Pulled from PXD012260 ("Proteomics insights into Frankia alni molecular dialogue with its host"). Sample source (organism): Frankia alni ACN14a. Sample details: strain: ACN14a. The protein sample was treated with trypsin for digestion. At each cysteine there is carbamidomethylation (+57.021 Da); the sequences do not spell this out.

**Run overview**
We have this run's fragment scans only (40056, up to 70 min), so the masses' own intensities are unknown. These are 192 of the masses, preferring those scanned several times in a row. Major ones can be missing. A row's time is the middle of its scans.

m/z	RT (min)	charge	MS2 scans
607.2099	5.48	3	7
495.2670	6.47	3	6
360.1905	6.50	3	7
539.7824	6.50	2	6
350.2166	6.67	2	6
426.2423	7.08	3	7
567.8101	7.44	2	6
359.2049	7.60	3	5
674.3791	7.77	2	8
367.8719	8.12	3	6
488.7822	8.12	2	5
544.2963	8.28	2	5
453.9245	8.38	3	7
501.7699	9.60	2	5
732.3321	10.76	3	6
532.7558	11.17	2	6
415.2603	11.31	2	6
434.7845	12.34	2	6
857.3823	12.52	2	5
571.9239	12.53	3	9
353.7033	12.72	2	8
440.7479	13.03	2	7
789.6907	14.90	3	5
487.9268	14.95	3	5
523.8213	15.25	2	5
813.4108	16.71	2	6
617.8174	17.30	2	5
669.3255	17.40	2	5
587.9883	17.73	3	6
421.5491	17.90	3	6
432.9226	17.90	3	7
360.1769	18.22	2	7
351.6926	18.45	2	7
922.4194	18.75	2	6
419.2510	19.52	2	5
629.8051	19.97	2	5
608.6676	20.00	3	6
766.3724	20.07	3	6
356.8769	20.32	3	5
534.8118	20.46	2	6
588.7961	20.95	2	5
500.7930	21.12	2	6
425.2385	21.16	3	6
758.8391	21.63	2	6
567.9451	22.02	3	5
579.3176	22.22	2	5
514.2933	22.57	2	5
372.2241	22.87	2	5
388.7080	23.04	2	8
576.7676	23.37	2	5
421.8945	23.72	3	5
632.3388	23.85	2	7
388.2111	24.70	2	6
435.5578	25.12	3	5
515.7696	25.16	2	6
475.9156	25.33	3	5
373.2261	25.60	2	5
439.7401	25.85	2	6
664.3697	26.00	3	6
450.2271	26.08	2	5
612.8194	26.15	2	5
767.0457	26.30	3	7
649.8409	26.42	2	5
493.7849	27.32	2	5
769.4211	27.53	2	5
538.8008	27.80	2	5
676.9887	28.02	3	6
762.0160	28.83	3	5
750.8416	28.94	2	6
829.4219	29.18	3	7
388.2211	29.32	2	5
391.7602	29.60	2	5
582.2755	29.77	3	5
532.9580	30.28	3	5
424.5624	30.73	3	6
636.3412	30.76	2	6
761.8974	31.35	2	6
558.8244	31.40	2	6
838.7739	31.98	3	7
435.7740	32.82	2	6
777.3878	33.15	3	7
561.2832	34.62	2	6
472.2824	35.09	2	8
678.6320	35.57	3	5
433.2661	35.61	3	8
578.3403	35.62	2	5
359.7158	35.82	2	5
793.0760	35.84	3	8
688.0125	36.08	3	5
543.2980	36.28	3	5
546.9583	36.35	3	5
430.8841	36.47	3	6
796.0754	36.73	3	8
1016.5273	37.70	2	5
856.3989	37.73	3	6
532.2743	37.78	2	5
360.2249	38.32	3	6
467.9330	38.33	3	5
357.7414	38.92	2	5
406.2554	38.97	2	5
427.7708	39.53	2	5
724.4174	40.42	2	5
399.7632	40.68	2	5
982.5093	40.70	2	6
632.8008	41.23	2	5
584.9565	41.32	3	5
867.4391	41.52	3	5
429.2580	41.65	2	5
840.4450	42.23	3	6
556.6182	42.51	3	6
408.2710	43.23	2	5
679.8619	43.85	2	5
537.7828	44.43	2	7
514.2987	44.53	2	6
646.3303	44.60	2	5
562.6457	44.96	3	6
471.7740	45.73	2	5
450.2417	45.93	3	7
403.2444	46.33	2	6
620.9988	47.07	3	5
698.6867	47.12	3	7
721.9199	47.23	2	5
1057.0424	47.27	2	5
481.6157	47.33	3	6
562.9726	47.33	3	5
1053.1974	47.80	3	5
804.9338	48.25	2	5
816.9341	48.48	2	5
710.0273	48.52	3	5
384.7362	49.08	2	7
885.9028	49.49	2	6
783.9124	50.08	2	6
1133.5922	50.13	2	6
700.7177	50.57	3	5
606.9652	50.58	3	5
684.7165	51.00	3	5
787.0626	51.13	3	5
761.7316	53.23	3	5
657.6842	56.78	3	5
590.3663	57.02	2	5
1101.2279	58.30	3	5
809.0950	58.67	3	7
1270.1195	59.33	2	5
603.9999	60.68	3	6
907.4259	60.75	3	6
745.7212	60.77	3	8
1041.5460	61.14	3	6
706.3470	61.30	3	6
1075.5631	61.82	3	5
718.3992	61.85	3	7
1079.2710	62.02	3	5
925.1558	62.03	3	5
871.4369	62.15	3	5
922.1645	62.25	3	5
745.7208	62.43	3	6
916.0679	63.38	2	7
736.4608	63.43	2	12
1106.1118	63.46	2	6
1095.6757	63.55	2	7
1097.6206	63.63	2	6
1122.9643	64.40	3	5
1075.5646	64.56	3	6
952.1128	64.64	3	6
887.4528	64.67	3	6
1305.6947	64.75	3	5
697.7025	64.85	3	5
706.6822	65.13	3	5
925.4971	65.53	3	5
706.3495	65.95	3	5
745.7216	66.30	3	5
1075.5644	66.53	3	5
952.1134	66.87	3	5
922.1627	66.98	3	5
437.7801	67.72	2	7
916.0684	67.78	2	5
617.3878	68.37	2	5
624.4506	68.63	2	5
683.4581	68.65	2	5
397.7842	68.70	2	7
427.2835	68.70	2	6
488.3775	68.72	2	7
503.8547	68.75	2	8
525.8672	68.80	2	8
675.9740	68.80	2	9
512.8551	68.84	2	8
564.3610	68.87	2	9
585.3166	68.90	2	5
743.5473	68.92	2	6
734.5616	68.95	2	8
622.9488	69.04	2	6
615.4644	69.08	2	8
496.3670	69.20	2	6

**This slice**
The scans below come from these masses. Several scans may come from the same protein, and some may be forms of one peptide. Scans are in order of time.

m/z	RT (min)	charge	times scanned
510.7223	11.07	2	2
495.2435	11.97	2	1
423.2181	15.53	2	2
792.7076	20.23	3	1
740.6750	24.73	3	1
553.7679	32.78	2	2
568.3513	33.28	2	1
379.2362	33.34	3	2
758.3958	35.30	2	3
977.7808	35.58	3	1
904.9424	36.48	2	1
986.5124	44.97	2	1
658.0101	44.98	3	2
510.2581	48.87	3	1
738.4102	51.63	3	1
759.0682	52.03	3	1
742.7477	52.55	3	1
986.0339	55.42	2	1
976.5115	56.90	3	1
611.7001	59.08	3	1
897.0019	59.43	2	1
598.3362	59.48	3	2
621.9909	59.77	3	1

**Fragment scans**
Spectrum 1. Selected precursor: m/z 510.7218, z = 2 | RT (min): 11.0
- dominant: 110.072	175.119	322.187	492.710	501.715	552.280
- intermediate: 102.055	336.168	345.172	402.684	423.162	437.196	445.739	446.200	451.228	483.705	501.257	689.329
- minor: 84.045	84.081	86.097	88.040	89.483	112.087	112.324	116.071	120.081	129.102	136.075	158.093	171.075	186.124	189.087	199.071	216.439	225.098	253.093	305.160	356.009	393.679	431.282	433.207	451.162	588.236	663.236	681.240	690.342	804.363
Rank 1: ESDHTEFR 99%
From: MPN domain-containing protein (FRAAL1498, Q0RQM0)
Peak annotations:
y1: 175.119
y2: 322.187
y3: 451.228
y4: 552.280
y5: 689.329
y5(2+): 345.172
y6: 804.363
y6(2+): 402.684
y7(2+): 446.200
y1-NH3: 158.093
y2-NH3: 305.160
y5-H2O(2+): 336.168
y6-H2O(2+): 393.679
y7-H2O(2+): 437.196
b2-H2O: 199.071
b4-H2O: 451.162
b6-H2O: 681.240
a1: 102.055
a2: 189.087
p-H2O(2+): 501.715
int(DH-CO): 225.098
int(DH): 253.093
immonium E-H2O: 84.045
immonium D: 88.040
immonium H: 110.072
immonium R-NH3: 112.087
immonium F: 120.081

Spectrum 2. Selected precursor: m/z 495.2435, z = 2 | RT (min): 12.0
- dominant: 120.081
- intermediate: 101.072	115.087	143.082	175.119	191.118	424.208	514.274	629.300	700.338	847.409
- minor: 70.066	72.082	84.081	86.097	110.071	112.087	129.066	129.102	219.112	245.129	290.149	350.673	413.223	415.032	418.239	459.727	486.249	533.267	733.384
Rank 1: AAFADTHTR 99%
From: Enoyl-CoA hydratase/isomerase family protein (FRAAL4771, Q0RGH5)
Peak annotations:
y1: 175.119
y3: 413.223
y4: 514.274
y5: 629.300
y6: 700.338
y6(2+): 350.673
y7: 847.409
y7(2+): 424.208
y8(2+): 459.727
b2: 143.082
b3: 290.149
a2: 115.087
int(AF-CO): 191.118
int(AF): 219.112
immonium H: 110.071
immonium R-NH3: 112.087
immonium F: 120.081

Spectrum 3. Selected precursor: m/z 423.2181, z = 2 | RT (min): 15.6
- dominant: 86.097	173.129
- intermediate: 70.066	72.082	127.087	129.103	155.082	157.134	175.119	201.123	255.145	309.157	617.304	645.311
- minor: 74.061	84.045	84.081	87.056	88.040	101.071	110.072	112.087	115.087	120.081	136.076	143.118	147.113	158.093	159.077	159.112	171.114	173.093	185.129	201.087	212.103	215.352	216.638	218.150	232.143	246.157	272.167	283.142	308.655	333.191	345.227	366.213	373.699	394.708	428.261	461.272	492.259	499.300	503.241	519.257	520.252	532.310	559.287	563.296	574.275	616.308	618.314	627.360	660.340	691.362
Rank 1: GPGAAM(ox)IGR 99%
From: Uncharacterized protein (FRAAL5860, Q0RDH7)
Peak annotations:
y1: 175.119
y2: 232.143
y3: 345.227
y4: 492.259
y5: 563.296
y7: 691.362
y8(2+): 394.708
b2: 155.082
b3: 212.103
b4: 283.142
y1-NH3: 158.093
y4-CH4SO: 428.261
y5-CH4SO: 499.300
y6-NH3: 617.304
y6-NH3(2+): 309.157
y7-CH4SO: 627.360
a2: 127.087
a4: 255.145
int(IG-CO): 143.118
int(IG): 171.114
immonium P: 70.066
immonium L/I: 86.097
immonium R-NH3: 112.087

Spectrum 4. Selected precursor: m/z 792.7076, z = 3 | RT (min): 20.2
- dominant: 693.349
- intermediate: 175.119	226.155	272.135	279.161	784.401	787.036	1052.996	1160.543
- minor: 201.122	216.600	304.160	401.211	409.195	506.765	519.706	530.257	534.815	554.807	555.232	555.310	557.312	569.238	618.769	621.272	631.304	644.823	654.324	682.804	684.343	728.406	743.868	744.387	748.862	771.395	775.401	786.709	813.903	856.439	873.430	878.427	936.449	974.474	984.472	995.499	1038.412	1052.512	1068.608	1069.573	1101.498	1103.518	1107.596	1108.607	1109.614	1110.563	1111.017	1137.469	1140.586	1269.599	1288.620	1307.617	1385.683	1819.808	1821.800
Rank 1: RDHPDEACGVVAGPVGSDRPER 99%
From: MPN domain-containing protein (FRAAL1498, Q0RQM0)
Peak annotations:
y1: 175.119
y2: 304.160
y3: 401.211
y4: 557.312
y4(2+): 279.161
y9(2+): 506.765
y11: 1140.586
y16(2+): 813.903
y17(2+): 878.427
y19(2+): 984.472
y20(2+): 1052.996
b2: 272.135
b3: 409.195
b5: 621.272
b9: 1038.412
b9(2+): 519.706
b10: 1137.469
b10(2+): 569.238
b11(2+): 618.769
b13(2+): 682.804
b18: 1819.808
b21(2+): 1101.498
y5-H2O: 654.324
y9-NH3: 995.499
y10-NH3: 1052.512
p-H2O(3+): 786.709
p-NH3(3+): 787.036

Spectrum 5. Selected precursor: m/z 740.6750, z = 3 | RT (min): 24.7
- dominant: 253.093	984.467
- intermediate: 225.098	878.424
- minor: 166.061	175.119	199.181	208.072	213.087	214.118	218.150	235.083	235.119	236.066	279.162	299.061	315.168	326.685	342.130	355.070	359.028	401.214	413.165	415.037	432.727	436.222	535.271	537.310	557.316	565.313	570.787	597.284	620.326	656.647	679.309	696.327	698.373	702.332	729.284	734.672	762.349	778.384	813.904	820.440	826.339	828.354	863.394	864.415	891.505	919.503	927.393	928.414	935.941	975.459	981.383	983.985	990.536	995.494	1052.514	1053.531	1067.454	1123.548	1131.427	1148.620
Relative to scan 4, the neutral mass is about 156.10 Da lighter. Shared peaks include that scan's y1, y3, y4, y4(2+), y16(2+), y17(2+) and y19(2+). Shifted by that mass: scan 4's b3 to 253.093 (b2 here), b10 to 981.383 (b9 here).
Rank 1: DHPDEACGVVAGPVGSDRPER 99%
From: MPN domain-containing protein (FRAAL1498, Q0RQM0)
Peak annotations:
y1: 175.119
y3: 401.214
y4: 557.316
y4(2+): 279.162
y10(2+): 535.271
y11(2+): 570.787
y12(2+): 620.326
y14(2+): 698.373
y15(2+): 778.384
y16(2+): 813.904
y17(2+): 878.424
y18(2+): 935.941
y19(2+): 984.467
y19(3+): 656.647
y20(3+): 702.332
b2: 253.093
b9: 981.383
y9-NH3: 995.494
y10-NH3: 1052.514
y11-NH3: 1123.548
y19-H2O(2+): 975.459
b2-H2O: 235.083
a2: 225.098
p-H2O(3+): 734.672
int(PD): 213.087
int(HP): 235.119
int(PDE): 342.130
int(PDEA): 413.165
Apparently also in the isolation window: VNTIHPTGVATGM(ox)TM(ox)NESMAK, charge 3, m/z 741.35; its peaks: b2 214.118, y2 218.150, b3 315.168, y4 436.222, b5 565.313, y6 679.309, y7 826.339, b9 919.503, y8 927.393, b10 990.536

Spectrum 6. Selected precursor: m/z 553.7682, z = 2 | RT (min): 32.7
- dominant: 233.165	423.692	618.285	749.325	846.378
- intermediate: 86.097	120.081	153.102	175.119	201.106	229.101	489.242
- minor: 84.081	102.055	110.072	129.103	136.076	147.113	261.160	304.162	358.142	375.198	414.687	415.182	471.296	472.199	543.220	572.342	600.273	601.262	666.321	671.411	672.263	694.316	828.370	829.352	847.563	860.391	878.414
Rank 1: FIPMENAER 99%
From: MPN domain-containing protein (FRAAL1498, Q0RQM0)
Peak annotations:
y1: 175.119
y2: 304.162
y3: 375.198
y4: 489.242
y6: 749.325
y7: 846.378
y7(2+): 423.692
b2: 261.160
y5-H2O: 600.273
y5-NH3: 601.262
y7-H2O: 828.370
y7-NH3: 829.352
y7-H2O(2+): 414.687
y7-NH3(2+): 415.182
a2: 233.165
int(PM-CO): 201.106
int(PM): 229.101
int(PME): 358.142
int(PMENA): 543.220
int(PMENAE): 672.263
immonium L/I: 86.097
immonium E: 102.055
immonium F: 120.081
Apparently also in the isolation window: RYAESSPSIVTPLNK, charge 3, m/z 554.63; its peaks: y1 147.113, y4 471.296, y5 572.342, y6 671.411, b6 694.316

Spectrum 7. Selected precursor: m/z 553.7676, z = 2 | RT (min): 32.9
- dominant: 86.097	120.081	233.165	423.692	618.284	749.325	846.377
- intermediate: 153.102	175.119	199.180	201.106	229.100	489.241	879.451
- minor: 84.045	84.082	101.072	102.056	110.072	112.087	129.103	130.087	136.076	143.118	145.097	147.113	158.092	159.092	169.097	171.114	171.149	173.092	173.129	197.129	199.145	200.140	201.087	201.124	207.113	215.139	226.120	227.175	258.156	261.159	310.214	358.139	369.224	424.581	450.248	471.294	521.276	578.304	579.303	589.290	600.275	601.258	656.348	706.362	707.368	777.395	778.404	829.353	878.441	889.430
Same precursor as scan 6 and at about the same time. Recurring here: scan 6's b2, y1, y4, y6, y7 and y7(2+).
Rank 1: FIPMENAER 99%
From: MPN domain-containing protein (FRAAL1498, Q0RQM0)
Peak annotations:
y1: 175.119
y4: 489.241
y6: 749.325
y7: 846.377
y7(2+): 423.692
b2: 261.159
y1-NH3: 158.092
y5-NH3: 601.258
y7-NH3: 829.353
a2: 233.165
int(AE-CO): 173.092
int(AE): 201.087
int(PM-CO): 201.106
int(PM): 229.100
immonium E-H2O: 84.045
immonium L/I: 86.097
immonium E: 102.056
immonium R-NH3: 112.087
immonium F: 120.081

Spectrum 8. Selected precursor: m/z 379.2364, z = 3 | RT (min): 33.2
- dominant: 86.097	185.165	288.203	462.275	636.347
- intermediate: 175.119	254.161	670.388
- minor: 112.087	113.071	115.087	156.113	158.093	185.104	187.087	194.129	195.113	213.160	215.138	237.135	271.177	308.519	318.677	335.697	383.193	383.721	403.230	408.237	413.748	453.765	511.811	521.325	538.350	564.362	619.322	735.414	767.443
Rank 1: LVPRPGLDLR 99%
From: Uncharacterized protein (FRAAL5860, Q0RDH7)
Peak annotations:
y1: 175.119
y2: 288.203
y3: 403.230
y6: 670.388
y6(2+): 335.697
y7(2+): 413.748
y8(2+): 462.275
y8(3+): 308.519
y9(2+): 511.811
b2: 213.160
y1-NH3: 158.093
y2-NH3: 271.177
y8-NH3(2+): 453.765
a2: 185.165
int(PR): 254.161
int(PGLD): 383.193
int(PRPG): 408.237
int(PRPGLD): 636.347
immonium L/I: 86.097
immonium R-NH3: 112.087

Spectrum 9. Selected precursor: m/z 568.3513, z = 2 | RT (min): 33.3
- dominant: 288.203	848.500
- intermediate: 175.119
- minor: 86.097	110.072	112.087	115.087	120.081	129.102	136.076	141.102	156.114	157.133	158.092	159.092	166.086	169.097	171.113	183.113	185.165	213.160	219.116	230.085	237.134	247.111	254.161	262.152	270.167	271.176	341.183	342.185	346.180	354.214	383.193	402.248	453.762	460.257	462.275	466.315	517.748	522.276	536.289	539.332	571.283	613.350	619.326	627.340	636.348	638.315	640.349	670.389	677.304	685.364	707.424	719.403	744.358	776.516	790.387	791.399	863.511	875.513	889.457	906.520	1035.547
Same neutral mass as scan 8, at another charge and at about the same time. Shared peaks include scan 8's b2, y1, y2, y6 and y8(2+).
Rank 1: LVPRPGLDLR 90%
From: Uncharacterized protein (FRAAL5860, Q0RDH7)
Peak annotations:
y1: 175.119
y2: 288.203
y6: 670.389
y8(2+): 462.275
b2: 213.160
b4: 466.315
b8: 848.500
y1-NH3: 158.092
y2-NH3: 271.176
y8-NH3: 906.520
y8-NH3(2+): 453.762
a2: 185.165
int(GL): 171.113
int(PR): 254.161
int(PGLD): 383.193
int(PRPGLD): 636.348
immonium L/I: 86.097
immonium R-NH3: 112.087
Apparently also in the isolation window: VM(ox)VICDNLR, charge 2, m/z 568.28; its peaks: b2 247.111, b3 346.180, y3 402.248, y5 677.304, y6 790.387, y7 889.457

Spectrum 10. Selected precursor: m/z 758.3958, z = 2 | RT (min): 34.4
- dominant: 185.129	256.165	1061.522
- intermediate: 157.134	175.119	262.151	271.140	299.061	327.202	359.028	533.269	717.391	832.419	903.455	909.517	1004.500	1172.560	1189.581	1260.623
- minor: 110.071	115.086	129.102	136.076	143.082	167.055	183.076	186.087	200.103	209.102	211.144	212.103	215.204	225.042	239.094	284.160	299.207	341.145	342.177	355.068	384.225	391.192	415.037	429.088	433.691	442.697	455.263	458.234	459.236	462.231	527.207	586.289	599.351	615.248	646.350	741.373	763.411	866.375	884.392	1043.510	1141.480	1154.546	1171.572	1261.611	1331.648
Rank 1: AIAAQGTADALAAESR 90%
From: Enoyl-CoA hydratase/isomerase family protein (FRAAL4771, Q0RGH5)
Peak annotations:
y1: 175.119
y2: 262.151
y3: 391.192
y4: 462.231
y5: 533.269
y6: 646.350
y7: 717.391
y8: 832.419
y9: 903.455
y10: 1004.500
y11: 1061.522
y12: 1189.581
y13: 1260.623
y14: 1331.648
b2: 185.129
b3: 256.165
b4: 327.202
b5: 455.263
y11-H2O: 1043.510
y12-H2O: 1171.572
y12-NH3: 1172.560
y12-H2O(2+): 586.289
a2: 157.134
a4: 299.207
int(AA-CO): 115.086
int(AA): 143.082
int(QG): 186.087
int(AQ): 200.103
int(AAQ): 271.140
int(IAAQ): 384.225

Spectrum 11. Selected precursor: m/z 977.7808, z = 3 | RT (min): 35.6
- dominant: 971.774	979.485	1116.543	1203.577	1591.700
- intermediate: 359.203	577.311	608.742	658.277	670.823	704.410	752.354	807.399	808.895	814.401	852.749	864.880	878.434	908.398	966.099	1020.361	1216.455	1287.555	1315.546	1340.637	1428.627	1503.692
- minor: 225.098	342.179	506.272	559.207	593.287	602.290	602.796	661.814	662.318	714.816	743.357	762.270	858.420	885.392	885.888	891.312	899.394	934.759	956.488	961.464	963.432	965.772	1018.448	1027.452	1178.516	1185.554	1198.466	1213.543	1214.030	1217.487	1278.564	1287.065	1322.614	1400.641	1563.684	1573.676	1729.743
Rank 1: EMDDRDEEPVVIYHSHTATEAFPSR 99%
From: MPN domain-containing protein (FRAAL1498, Q0RQM0)
Peak annotations:
y3: 359.203
y4: 506.272
y5: 577.311
y7: 807.399
y8: 878.434
y9: 979.485
y10: 1116.543
y11: 1203.577
y11(2+): 602.290
y12: 1340.637
y12(2+): 670.823
y13: 1503.692
y13(2+): 752.354
y14(2+): 808.895
y15(2+): 858.420
y17(2+): 956.488
y24(3+): 934.759
b6: 762.270
b7: 891.312
b8: 1020.361
b9(2+): 559.207
b10(2+): 608.742
b11: 1315.546
b11(2+): 658.277
b12: 1428.627
b12(2+): 714.816
b13: 1591.700
b14(2+): 864.880
b15(2+): 908.398
b17(2+): 1027.452
b21(2+): 1213.543
b22(2+): 1287.065
y3-NH3: 342.179
y9-H2O: 961.464
y11-H2O: 1185.554
y11-H2O(2+): 593.287
y12-H2O: 1322.614
y12-H2O(2+): 661.814
y12-NH3(2+): 662.318
y13-H2O(2+): 743.357
b10-H2O: 1198.466
b13-H2O: 1573.676
b15-H2O(2+): 899.394
b17-H2O(2+): 1018.448
b22-NH3(2+): 1278.564
a11: 1287.555
a12: 1400.641
p-H2O(3+): 971.774
int(HS): 225.098
y11(2+)+i: 602.796

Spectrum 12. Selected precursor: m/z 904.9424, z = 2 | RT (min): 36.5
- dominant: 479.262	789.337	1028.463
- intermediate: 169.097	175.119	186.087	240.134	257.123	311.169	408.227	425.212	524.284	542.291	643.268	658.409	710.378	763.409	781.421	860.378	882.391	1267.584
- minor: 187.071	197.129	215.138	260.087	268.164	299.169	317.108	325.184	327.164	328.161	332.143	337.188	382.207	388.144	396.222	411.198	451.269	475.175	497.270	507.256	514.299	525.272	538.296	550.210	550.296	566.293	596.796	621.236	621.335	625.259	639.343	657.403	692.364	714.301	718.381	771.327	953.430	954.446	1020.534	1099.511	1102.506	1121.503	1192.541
Rank 1: GQLTAAPAAPAAPAASGSGDAG 90%
From: Enoyl-CoA hydratase/isomerase family protein (FRAAL4771, Q0RGH5)
Peak annotations:
y7: 550.210
y8: 621.236
y10: 789.337
y11: 860.378
y13: 1028.463
y14: 1099.511
y16: 1267.584
b2: 186.087
b3: 299.169
b6: 542.291
b7: 639.343
b8: 710.378
b9: 781.421
b12: 1020.534
y5-H2O: 388.144
y10-H2O: 771.327
b4-H2O: 382.207
b6-H2O: 524.284
b6-NH3: 525.272
b7-H2O: 621.335
b8-H2O: 692.364
b9-H2O: 763.409
a6: 514.299
int(AP): 169.097
int(DA): 187.071
int(LT-H2O): 197.129
int(LT): 215.138
int(AAP): 240.134
int(SGD): 260.087
int(AAPA): 311.169
int(GSGD): 317.108
int(PAAS): 327.164
int(PAAP): 337.188
int(PAAPAA): 479.262

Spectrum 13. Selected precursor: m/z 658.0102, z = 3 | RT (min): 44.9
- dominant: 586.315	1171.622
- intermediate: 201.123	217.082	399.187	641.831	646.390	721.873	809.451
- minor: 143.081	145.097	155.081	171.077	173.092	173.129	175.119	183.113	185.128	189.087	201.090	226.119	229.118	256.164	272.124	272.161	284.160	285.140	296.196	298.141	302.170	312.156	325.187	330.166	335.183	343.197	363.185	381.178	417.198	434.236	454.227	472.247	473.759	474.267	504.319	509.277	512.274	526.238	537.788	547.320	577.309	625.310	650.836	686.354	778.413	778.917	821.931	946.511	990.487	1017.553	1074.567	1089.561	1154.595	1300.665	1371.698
Rank 1: TDISLAAEPGAHYVLASTR 99%
From: MPN domain-containing protein (FRAAL1498, Q0RQM0)
Peak annotations:
y1: 175.119
y4: 434.236
y5: 547.320
y6: 646.390
y7: 809.451
y8: 946.511
y8(2+): 473.759
y9: 1017.553
y9(2+): 509.277
y10: 1074.567
y10(2+): 537.788
y11: 1171.622
y11(2+): 586.315
y12: 1300.665
y12(2+): 650.836
y13: 1371.698
y13(2+): 686.354
y14(2+): 721.873
y15(2+): 778.413
y16(2+): 821.931
b2: 217.082
b3: 330.166
b4: 417.198
y11-NH3: 1154.595
y11-H2O(2+): 577.309
y12-H2O(2+): 641.831
b3-H2O: 312.156
b4-H2O: 399.187
b5-H2O: 512.274
a2: 189.087
a3: 302.170
int(AA): 143.081
int(PG): 155.081
int(IS-CO): 173.129
int(IS-H2O): 183.113
int(LA): 185.128
int(IS): 201.123
int(PGA): 226.119
int(DI): 229.118
int(LAA): 256.164
int(AAE): 272.124
int(SLA): 272.161
int(AEP): 298.141
int(SLAA): 343.197
int(PGAHY): 526.238
int(PGAHYV): 625.310
y15(2+)+i: 778.917

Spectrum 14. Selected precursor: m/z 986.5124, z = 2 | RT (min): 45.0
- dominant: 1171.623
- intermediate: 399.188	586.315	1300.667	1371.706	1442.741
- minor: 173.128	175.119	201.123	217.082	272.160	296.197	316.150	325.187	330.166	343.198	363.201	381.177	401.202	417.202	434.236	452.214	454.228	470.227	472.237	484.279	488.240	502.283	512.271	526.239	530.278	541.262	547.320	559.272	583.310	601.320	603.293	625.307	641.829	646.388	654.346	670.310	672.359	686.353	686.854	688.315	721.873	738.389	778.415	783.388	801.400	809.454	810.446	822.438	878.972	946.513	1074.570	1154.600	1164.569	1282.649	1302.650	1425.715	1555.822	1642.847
Same neutral mass as scan 13, in a different charge state and at about the same time. Shared peaks include that scan's y10, y11, y11(2+), y12, y13, y13(2+), y14(2+) and y15(2+).
Rank 1: TDISLAAEPGAHYVLASTR 99%
From: MPN domain-containing protein (FRAAL1498, Q0RQM0)
Peak annotations:
y1: 175.119
y3: 363.201
y4: 434.236
y5: 547.320
y6: 646.388
y7: 809.454
y8: 946.513
y10: 1074.570
y11: 1171.623
y11(2+): 586.315
y12: 1300.667
y13: 1371.706
y13(2+): 686.353
y14: 1442.741
y14(2+): 721.873
y15: 1555.822
y15(2+): 778.415
y16: 1642.847
b2: 217.082
b3: 330.166
b4: 417.202
b5: 530.278
b6: 601.320
b7: 672.359
b8: 801.400
b14: 1425.715
y11-NH3: 1154.600
y12-H2O: 1282.649
y12-H2O(2+): 641.829
b4-H2O: 399.188
b5-H2O: 512.271
b6-H2O: 583.310
b7-H2O: 654.346
b8-H2O: 783.388
int(IS-CO): 173.128
int(IS): 201.123
int(SLA): 272.160
int(DIS): 316.150
int(SLAA): 343.198
int(PGAHY): 526.239
int(PGAHYV): 625.307
y13(2+)+i: 686.854

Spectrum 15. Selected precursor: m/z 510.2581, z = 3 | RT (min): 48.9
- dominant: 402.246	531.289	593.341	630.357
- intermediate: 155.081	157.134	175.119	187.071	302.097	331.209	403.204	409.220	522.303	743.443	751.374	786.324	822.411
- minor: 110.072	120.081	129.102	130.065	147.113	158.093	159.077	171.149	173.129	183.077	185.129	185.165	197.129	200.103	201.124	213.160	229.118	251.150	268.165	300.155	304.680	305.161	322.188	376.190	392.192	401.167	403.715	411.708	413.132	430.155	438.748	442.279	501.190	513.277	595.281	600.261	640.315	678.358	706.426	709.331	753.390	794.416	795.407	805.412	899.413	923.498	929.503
Rank 1: AQDDAVGELVEAGVR 99%
From: Uncharacterized protein (FRAAL5860, Q0RDH7)
Peak annotations:
y1: 175.119
y3: 331.209
y4: 402.246
y5: 531.289
y6: 630.357
y7: 743.443
y9: 929.503
b2: 200.103
b4: 430.155
b5: 501.190
b6: 600.261
b8: 786.324
b9: 899.413
y1-NH3: 158.093
y5-H2O: 513.277
b2-NH3: 183.077
b4-NH3: 413.132
int(GEL): 300.155
int(DDA): 302.097
int(DDAV): 401.167
Apparently also in the isolation window: LAHGGSIDALALSFR, charge 3, m/z 509.95; its peaks: b2 185.129, b3 322.188, y3 409.220, y4 522.303, y5 593.341, y6 706.426, b8 751.374, b9 822.411

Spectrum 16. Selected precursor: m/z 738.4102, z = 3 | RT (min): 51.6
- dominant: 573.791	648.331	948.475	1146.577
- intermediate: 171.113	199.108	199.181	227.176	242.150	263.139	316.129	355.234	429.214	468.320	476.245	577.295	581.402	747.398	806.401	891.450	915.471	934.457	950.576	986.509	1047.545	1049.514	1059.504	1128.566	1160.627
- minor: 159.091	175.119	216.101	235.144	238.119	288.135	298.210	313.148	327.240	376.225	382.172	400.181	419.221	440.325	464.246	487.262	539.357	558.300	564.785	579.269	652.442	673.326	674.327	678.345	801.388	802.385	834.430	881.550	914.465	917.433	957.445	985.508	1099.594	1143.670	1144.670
Rank 1: LIAGLIATGASVPTGGSVATGGGSAK 99%
From: Uncharacterized protein (FRAAL5860, Q0RDH7)
Peak annotations:
y5: 419.221
y6: 476.245
y7: 577.295
y8: 648.331
y9: 747.398
y10: 834.430
y11: 891.450
y12: 948.475
y13: 1049.514
y14: 1146.577
y14(2+): 573.791
b2: 227.176
b3: 298.210
b4: 355.234
b5: 468.320
b6: 581.402
b7: 652.442
b10: 881.550
y14-H2O: 1128.566
y14-H2O(2+): 564.785
y24-NH3(2+): 985.508
b11-H2O: 950.576
a2: 199.181
a4: 327.240
a5: 440.325
int(GL): 171.113
int(PT): 199.108
int(IAG): 242.150
int(PTGGS): 400.181
Apparently also in the isolation window: WELLQQVDTSTR, charge 2, m/z 738.38; its peaks: y1 175.119, b2 316.129, b3 429.214, y4 464.246, y5 579.269, y6 678.345, y7 806.401, y8 934.457, y9 1047.545, y10 1160.627

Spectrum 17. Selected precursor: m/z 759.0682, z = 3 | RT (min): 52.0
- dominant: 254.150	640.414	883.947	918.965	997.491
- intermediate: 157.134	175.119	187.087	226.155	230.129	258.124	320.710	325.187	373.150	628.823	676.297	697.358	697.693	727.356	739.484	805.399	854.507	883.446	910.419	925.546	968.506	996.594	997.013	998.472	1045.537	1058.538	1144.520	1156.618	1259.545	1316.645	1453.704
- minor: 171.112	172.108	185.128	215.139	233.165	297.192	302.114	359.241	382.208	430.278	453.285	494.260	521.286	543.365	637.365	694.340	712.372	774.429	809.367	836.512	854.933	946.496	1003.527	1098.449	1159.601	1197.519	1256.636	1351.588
Rank 1: ALPGVAGVGVHCCAADVPLAALR selected as M+1 99%
From: Uncharacterized protein (FRAAL5860, Q0RDH7)
Peak annotations:
y1: 175.119
y3: 359.241
y4: 430.278
y5: 543.365
y6: 640.414
y6(2+): 320.710
y7: 739.484
y8: 854.507
y9: 925.546
y11: 1156.618
y12: 1316.645
y13: 1453.704
y13(2+): 727.356
y15(2+): 805.399
y16(2+): 854.933
y17(2+): 883.446
y18(2+): 918.965
y19(2+): 968.506
y20(2+): 997.013
y21(2+): 1045.537
y21(3+): 697.358
b2: 185.128
a2: 157.134
int(VA): 171.112
int(PGV): 254.150
int(PGVA): 325.187
int(PGVAG): 382.208
y21(3+)+i: 697.693
y17(2+)+i: 883.947

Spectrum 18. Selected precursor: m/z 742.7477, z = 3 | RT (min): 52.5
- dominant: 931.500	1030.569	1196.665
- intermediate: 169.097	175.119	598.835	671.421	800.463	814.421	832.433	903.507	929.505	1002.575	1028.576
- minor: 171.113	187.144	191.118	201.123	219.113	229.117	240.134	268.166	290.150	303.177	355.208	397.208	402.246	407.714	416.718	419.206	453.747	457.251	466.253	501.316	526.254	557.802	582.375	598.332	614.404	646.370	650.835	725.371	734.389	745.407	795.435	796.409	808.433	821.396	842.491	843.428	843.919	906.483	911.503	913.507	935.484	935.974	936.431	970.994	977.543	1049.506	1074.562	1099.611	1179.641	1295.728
Rank 1: VRTPSGFSVVPAVEEGLVVQR 99%
From: Uncharacterized protein (FRAAL5860, Q0RDH7)
Peak annotations:
y1: 175.119
y2: 303.177
y3: 402.246
y4: 501.316
y5: 614.404
y6: 671.421
y7: 800.463
y8: 929.505
y9: 1028.576
y10: 1099.611
y11: 1196.665
y11(2+): 598.835
y12: 1295.728
b6: 598.332
b8: 832.433
b8(2+): 416.718
b9: 931.500
b9(2+): 466.253
b10: 1030.569
y8-H2O: 911.503
y11-NH3: 1179.641
b8-H2O: 814.421
b8-H2O(2+): 407.714
b9-H2O(2+): 457.251
a9: 903.507
a10: 1002.575
int(PA): 169.097
int(AV): 171.113
int(VE-CO): 201.123
int(VE): 229.117
int(VPA): 268.166
int(RTP): 355.208
int(PAVE): 397.208
int(PAVEE): 526.254

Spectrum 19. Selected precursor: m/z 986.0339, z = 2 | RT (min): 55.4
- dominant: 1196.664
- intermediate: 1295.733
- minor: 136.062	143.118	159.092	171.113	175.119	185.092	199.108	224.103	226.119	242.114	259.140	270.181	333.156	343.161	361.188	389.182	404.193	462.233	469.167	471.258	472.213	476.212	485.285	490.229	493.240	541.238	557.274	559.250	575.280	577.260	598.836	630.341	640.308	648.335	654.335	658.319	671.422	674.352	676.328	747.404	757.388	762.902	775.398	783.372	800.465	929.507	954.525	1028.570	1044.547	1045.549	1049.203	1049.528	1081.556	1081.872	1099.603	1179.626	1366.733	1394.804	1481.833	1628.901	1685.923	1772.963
Compared with scan 18, this peptide measures about 255.17 Da lighter. Recurring here: that scan's y6, y7, y8, y9, y10, y11, y11(2+) and y12. Moved by the same mass: scan 18's b6 to 343.161 (b4 here), b8 to 577.260 (b6 here), b9 to 676.328 (b7 here), b10 to 775.398 (b8 here).
Rank 1: TPSGFSVVPAVEEGLVVQR 99%
From: Uncharacterized protein (FRAAL5860, Q0RDH7)
Peak annotations:
y1: 175.119
y6: 671.422
y7: 800.465
y8: 929.507
y9: 1028.570
y10: 1099.603
y11: 1196.664
y11(2+): 598.836
y12: 1295.733
y13: 1394.804
y14: 1481.833
y15: 1628.901
y16: 1685.923
y17: 1772.963
b2: 199.108
b4: 343.161
b5: 490.229
b6: 577.260
b7: 676.328
b8: 775.398
y11-NH3: 1179.626
b6-H2O: 559.250
b7-H2O: 658.319
b8-H2O: 757.388
a2: 171.113
a5: 462.233
a7: 648.335
a8: 747.404
int(PS): 185.092
int(PSG-H2O): 224.103
int(PSG): 242.114
int(GLV): 270.181
int(PSGF): 389.182
int(PSGFS): 476.212
int(PSGFSV): 575.280

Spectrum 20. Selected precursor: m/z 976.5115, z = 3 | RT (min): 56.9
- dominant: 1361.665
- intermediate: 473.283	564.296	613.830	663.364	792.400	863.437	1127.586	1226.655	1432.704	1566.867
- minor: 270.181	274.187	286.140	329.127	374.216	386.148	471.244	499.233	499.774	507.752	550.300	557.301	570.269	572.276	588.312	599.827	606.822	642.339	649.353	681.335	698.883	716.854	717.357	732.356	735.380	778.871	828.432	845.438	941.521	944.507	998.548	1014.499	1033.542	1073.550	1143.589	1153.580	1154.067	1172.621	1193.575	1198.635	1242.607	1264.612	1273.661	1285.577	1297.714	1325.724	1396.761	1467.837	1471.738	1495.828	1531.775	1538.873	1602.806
Rank 1: LGFRPEQLGEVVAVAPACGLAGFDVGAAR 99%
From: Uncharacterized protein (FRAAL5860, Q0RDH7)
Peak annotations:
y4: 374.216
y5: 473.283
y6: 588.312
y7: 735.380
y8: 792.400
y9: 863.437
y11: 1033.542
y12: 1193.575
y13: 1264.612
y14: 1361.665
y14(2+): 681.335
y15: 1432.704
y15(2+): 716.854
y16: 1531.775
y17: 1602.806
b7: 828.432
b8: 941.521
b9: 998.548
b9(2+): 499.774
b10: 1127.586
b10(2+): 564.296
b11: 1226.655
b11(2+): 613.830
b12: 1325.724
b12(2+): 663.364
b13: 1396.761
b13(2+): 698.883
b14: 1495.828
b15: 1566.867
a14: 1467.837
a15: 1538.873
int(VVA): 270.181
int(GEV): 286.140
int(PAC): 329.127
int(PACG): 386.148
int(PACGL): 499.233
int(PACGLA): 570.269
y15(2+)+i: 717.357

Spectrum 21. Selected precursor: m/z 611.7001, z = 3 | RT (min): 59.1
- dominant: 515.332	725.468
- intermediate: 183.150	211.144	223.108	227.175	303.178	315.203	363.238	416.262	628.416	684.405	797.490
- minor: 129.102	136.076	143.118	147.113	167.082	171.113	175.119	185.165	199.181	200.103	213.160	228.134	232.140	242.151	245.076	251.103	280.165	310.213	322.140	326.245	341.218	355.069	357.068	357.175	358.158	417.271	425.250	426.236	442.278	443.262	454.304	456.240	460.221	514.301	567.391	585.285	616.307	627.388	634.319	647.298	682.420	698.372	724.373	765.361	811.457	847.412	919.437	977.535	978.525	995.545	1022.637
Rank 1: LIVQLDEPSLPLVLAGR 99%
From: Uncharacterized protein (FRAAL5860, Q0RDH7)
Peak annotations:
y1: 175.119
y2: 232.140
y3: 303.178
y4: 416.262
y5: 515.332
y6: 628.416
y7: 725.468
y7(2+): 363.238
y10: 1022.637
b2: 227.175
b3: 326.245
b4: 454.304
b5: 567.391
b6: 682.420
b7: 811.457
b9: 995.545
b9-H2O: 977.535
b9-NH3: 978.525
a2: 199.181
int(LP-CO): 183.150
int(IV-CO): 185.165
int(LP): 211.144
int(IV): 213.160
int(VQ): 228.134
int(QL): 242.151
int(DE): 245.076
int(PLV): 310.213
int(IVQ): 341.218
int(QLD): 357.175

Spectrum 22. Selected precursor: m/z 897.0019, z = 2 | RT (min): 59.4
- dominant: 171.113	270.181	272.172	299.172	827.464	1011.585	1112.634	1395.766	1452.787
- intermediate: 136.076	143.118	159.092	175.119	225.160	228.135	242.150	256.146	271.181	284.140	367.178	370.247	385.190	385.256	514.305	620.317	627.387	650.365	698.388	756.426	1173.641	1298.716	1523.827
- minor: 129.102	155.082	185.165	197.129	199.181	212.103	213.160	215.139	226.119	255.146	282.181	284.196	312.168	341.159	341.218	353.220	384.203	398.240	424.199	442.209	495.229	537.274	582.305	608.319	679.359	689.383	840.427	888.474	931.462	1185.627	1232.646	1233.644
Rank 1: VAVAGPWTLAAEIELPR 99%
From: Uncharacterized protein (FRAAL5860, Q0RDH7)
Peak annotations:
y1: 175.119
y2: 272.172
y3: 385.256
y4: 514.305
y5: 627.387
y6: 756.426
y7: 827.464
y9: 1011.585
y10: 1112.634
y11: 1298.716
y12: 1395.766
y12(2+): 698.388
y13: 1452.787
y14: 1523.827
b2: 171.113
b3: 270.181
b4: 341.218
b5: 398.240
y2-NH3: 255.146
y12-H2O(2+): 689.383
a2: 143.118
a5: 370.247
int(GP): 155.082
int(TL-H2O): 197.129
int(TL): 215.139
int(AGP): 226.119
int(VAG): 228.135
int(AVA): 242.150
int(PW-CO): 256.146
int(PW): 284.140
int(AVAG): 299.172
int(GPW): 341.159
int(PWT-H2O): 367.178
int(PWT): 385.190
int(GPWT): 442.209
immonium W: 159.092

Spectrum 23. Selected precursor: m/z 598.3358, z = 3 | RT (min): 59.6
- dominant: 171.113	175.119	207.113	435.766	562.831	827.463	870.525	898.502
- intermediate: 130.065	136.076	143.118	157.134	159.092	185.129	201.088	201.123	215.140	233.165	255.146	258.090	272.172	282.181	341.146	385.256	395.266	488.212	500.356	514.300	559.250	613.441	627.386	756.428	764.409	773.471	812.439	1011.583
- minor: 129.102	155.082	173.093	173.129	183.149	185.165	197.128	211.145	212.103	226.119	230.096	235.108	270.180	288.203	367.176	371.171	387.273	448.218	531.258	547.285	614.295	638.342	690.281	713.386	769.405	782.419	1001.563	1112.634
Same neutral mass as scan 22, in a different charge state and at about the same time. The peaks in common include scan 22's y2, y3, y4, y5, y6, y7, y9 and y10.
Rank 1: VAVAGPWTLAAEIELPR 99%
From: Uncharacterized protein (FRAAL5860, Q0RDH7)
Peak annotations:
y1: 175.119
y2: 272.172
y3: 385.256
y4: 514.300
y5: 627.386
y6: 756.428
y7: 827.463
y8: 898.502
y9: 1011.583
y10: 1112.634
b2: 171.113
b3: 270.180
b8: 782.419
y2-NH3: 255.146
b8-H2O: 764.409
a2: 143.118
int(AGP): 226.119
immonium W: 159.092

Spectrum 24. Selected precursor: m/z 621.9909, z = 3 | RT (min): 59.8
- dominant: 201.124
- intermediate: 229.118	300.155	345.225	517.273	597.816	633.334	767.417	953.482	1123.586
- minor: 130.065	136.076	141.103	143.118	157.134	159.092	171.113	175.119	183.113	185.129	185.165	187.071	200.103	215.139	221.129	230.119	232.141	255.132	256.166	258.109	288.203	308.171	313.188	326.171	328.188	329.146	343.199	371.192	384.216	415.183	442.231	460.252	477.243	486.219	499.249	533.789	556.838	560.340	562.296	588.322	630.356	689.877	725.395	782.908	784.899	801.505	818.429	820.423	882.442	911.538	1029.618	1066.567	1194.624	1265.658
Rank 1: DLADALAAGLADHLGDIGR 99%
From: Uncharacterized protein (FRAAL5860, Q0RDH7)
Peak annotations:
y1: 175.119
y2: 232.141
y3: 345.225
y4: 460.252
y5: 517.273
y6: 630.356
y7: 767.417
y7(2+): 384.216
y8: 882.442
y9: 953.482
y9(2+): 477.243
y10: 1066.567
y10(2+): 533.789
y11: 1123.586
y11(2+): 562.296
y12: 1194.624
y12(2+): 597.816
y13: 1265.658
y13(2+): 633.334
y14(2+): 689.877
y15(2+): 725.395
y16(2+): 782.908
y17(2+): 818.429
b2: 229.118
b3: 300.155
b4: 415.183
b5: 486.219
a2: 201.124
int(GL-CO): 143.118
int(LA-CO): 157.134
int(GL): 171.113
int(LA): 185.129
int(AD): 187.071
int(AAG): 200.103
int(ALA): 256.166
int(ADA): 258.109
int(HLG): 308.171
int(LAAG): 313.188
int(LADA): 371.192

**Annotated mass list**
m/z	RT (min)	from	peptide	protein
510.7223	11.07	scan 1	ESDHTEFR	MPN domain-containing protein (Q0RQM0)
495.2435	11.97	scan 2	AAFADTHTR	Enoyl-CoA hydratase/isomerase family protein (Q0RGH5)
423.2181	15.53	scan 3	GPGAAM(ox)IGR	Uncharacterized protein (Q0RDH7)
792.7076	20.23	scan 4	RDHPDEACGVVAGPVGSDRPER	MPN domain-containing protein (Q0RQM0)
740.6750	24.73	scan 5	DHPDEACGVVAGPVGSDRPER	MPN domain-containing protein (Q0RQM0)
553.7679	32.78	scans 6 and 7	FIPMENAER	MPN domain-containing protein (Q0RQM0)
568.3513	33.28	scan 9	LVPRPGLDLR	Uncharacterized protein (Q0RDH7)
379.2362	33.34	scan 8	LVPRPGLDLR	Uncharacterized protein (Q0RDH7)
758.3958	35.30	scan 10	AIAAQGTADALAAESR	Enoyl-CoA hydratase/isomerase family protein (Q0RGH5)
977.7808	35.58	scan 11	EMDDRDEEPVVIYHSHTATEAFPSR	MPN domain-containing protein (Q0RQM0)
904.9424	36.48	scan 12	GQLTAAPAAPAAPAASGSGDAG	Enoyl-CoA hydratase/isomerase family protein (Q0RGH5)
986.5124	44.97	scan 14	TDISLAAEPGAHYVLASTR	MPN domain-containing protein (Q0RQM0)
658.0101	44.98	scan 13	TDISLAAEPGAHYVLASTR	MPN domain-containing protein (Q0RQM0)
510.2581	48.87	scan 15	AQDDAVGELVEAGVR	Uncharacterized protein (Q0RDH7)
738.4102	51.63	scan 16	LIAGLIATGASVPTGGSVATGGGSAK	Uncharacterized protein (Q0RDH7)
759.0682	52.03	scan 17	ALPGVAGVGVHCCAADVPLAALR selected as M+1	Uncharacterized protein (Q0RDH7)
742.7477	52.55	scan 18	VRTPSGFSVVPAVEEGLVVQR	Uncharacterized protein (Q0RDH7)
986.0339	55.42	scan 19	TPSGFSVVPAVEEGLVVQR	Uncharacterized protein (Q0RDH7)
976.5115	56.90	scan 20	LGFRPEQLGEVVAVAPACGLAGFDVGAAR	Uncharacterized protein (Q0RDH7)
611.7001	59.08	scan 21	LIVQLDEPSLPLVLAGR	Uncharacterized protein (Q0RDH7)
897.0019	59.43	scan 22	VAVAGPWTLAAEIELPR	Uncharacterized protein (Q0RDH7)
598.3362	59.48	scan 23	VAVAGPWTLAAEIELPR	Uncharacterized protein (Q0RDH7)
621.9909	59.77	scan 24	DLADALAAGLADHLGDIGR	Uncharacterized protein (Q0RDH7)

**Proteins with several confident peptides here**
- Scans 1, 4, 5, 6, 7, 11, 13 and 14: 6 peptides of MPN domain-containing protein (FRAAL1498, Q0RQM0). These scans cover residues 18-48 and 66-117 of its 134 residues.
- Scans 2, 10 and 12: 3 peptides of Enoyl-CoA hydratase/isomerase family protein (FRAAL4771, Q0RGH5). These scans cover residues 135-143, 223-238 and 266-287 of its 287 residues.
- Scans 3, 8, 9, 15, 16, 17, 18, 19, 20, 21, 22, 23 and 24: 11 peptides of Uncharacterized protein (FRAAL5860, Q0RDH7). These scans cover residues 51-59, 78-87, 113-129, 142-160, 167-204, 214-236, 253-293 and 311-339 of its 357 residues.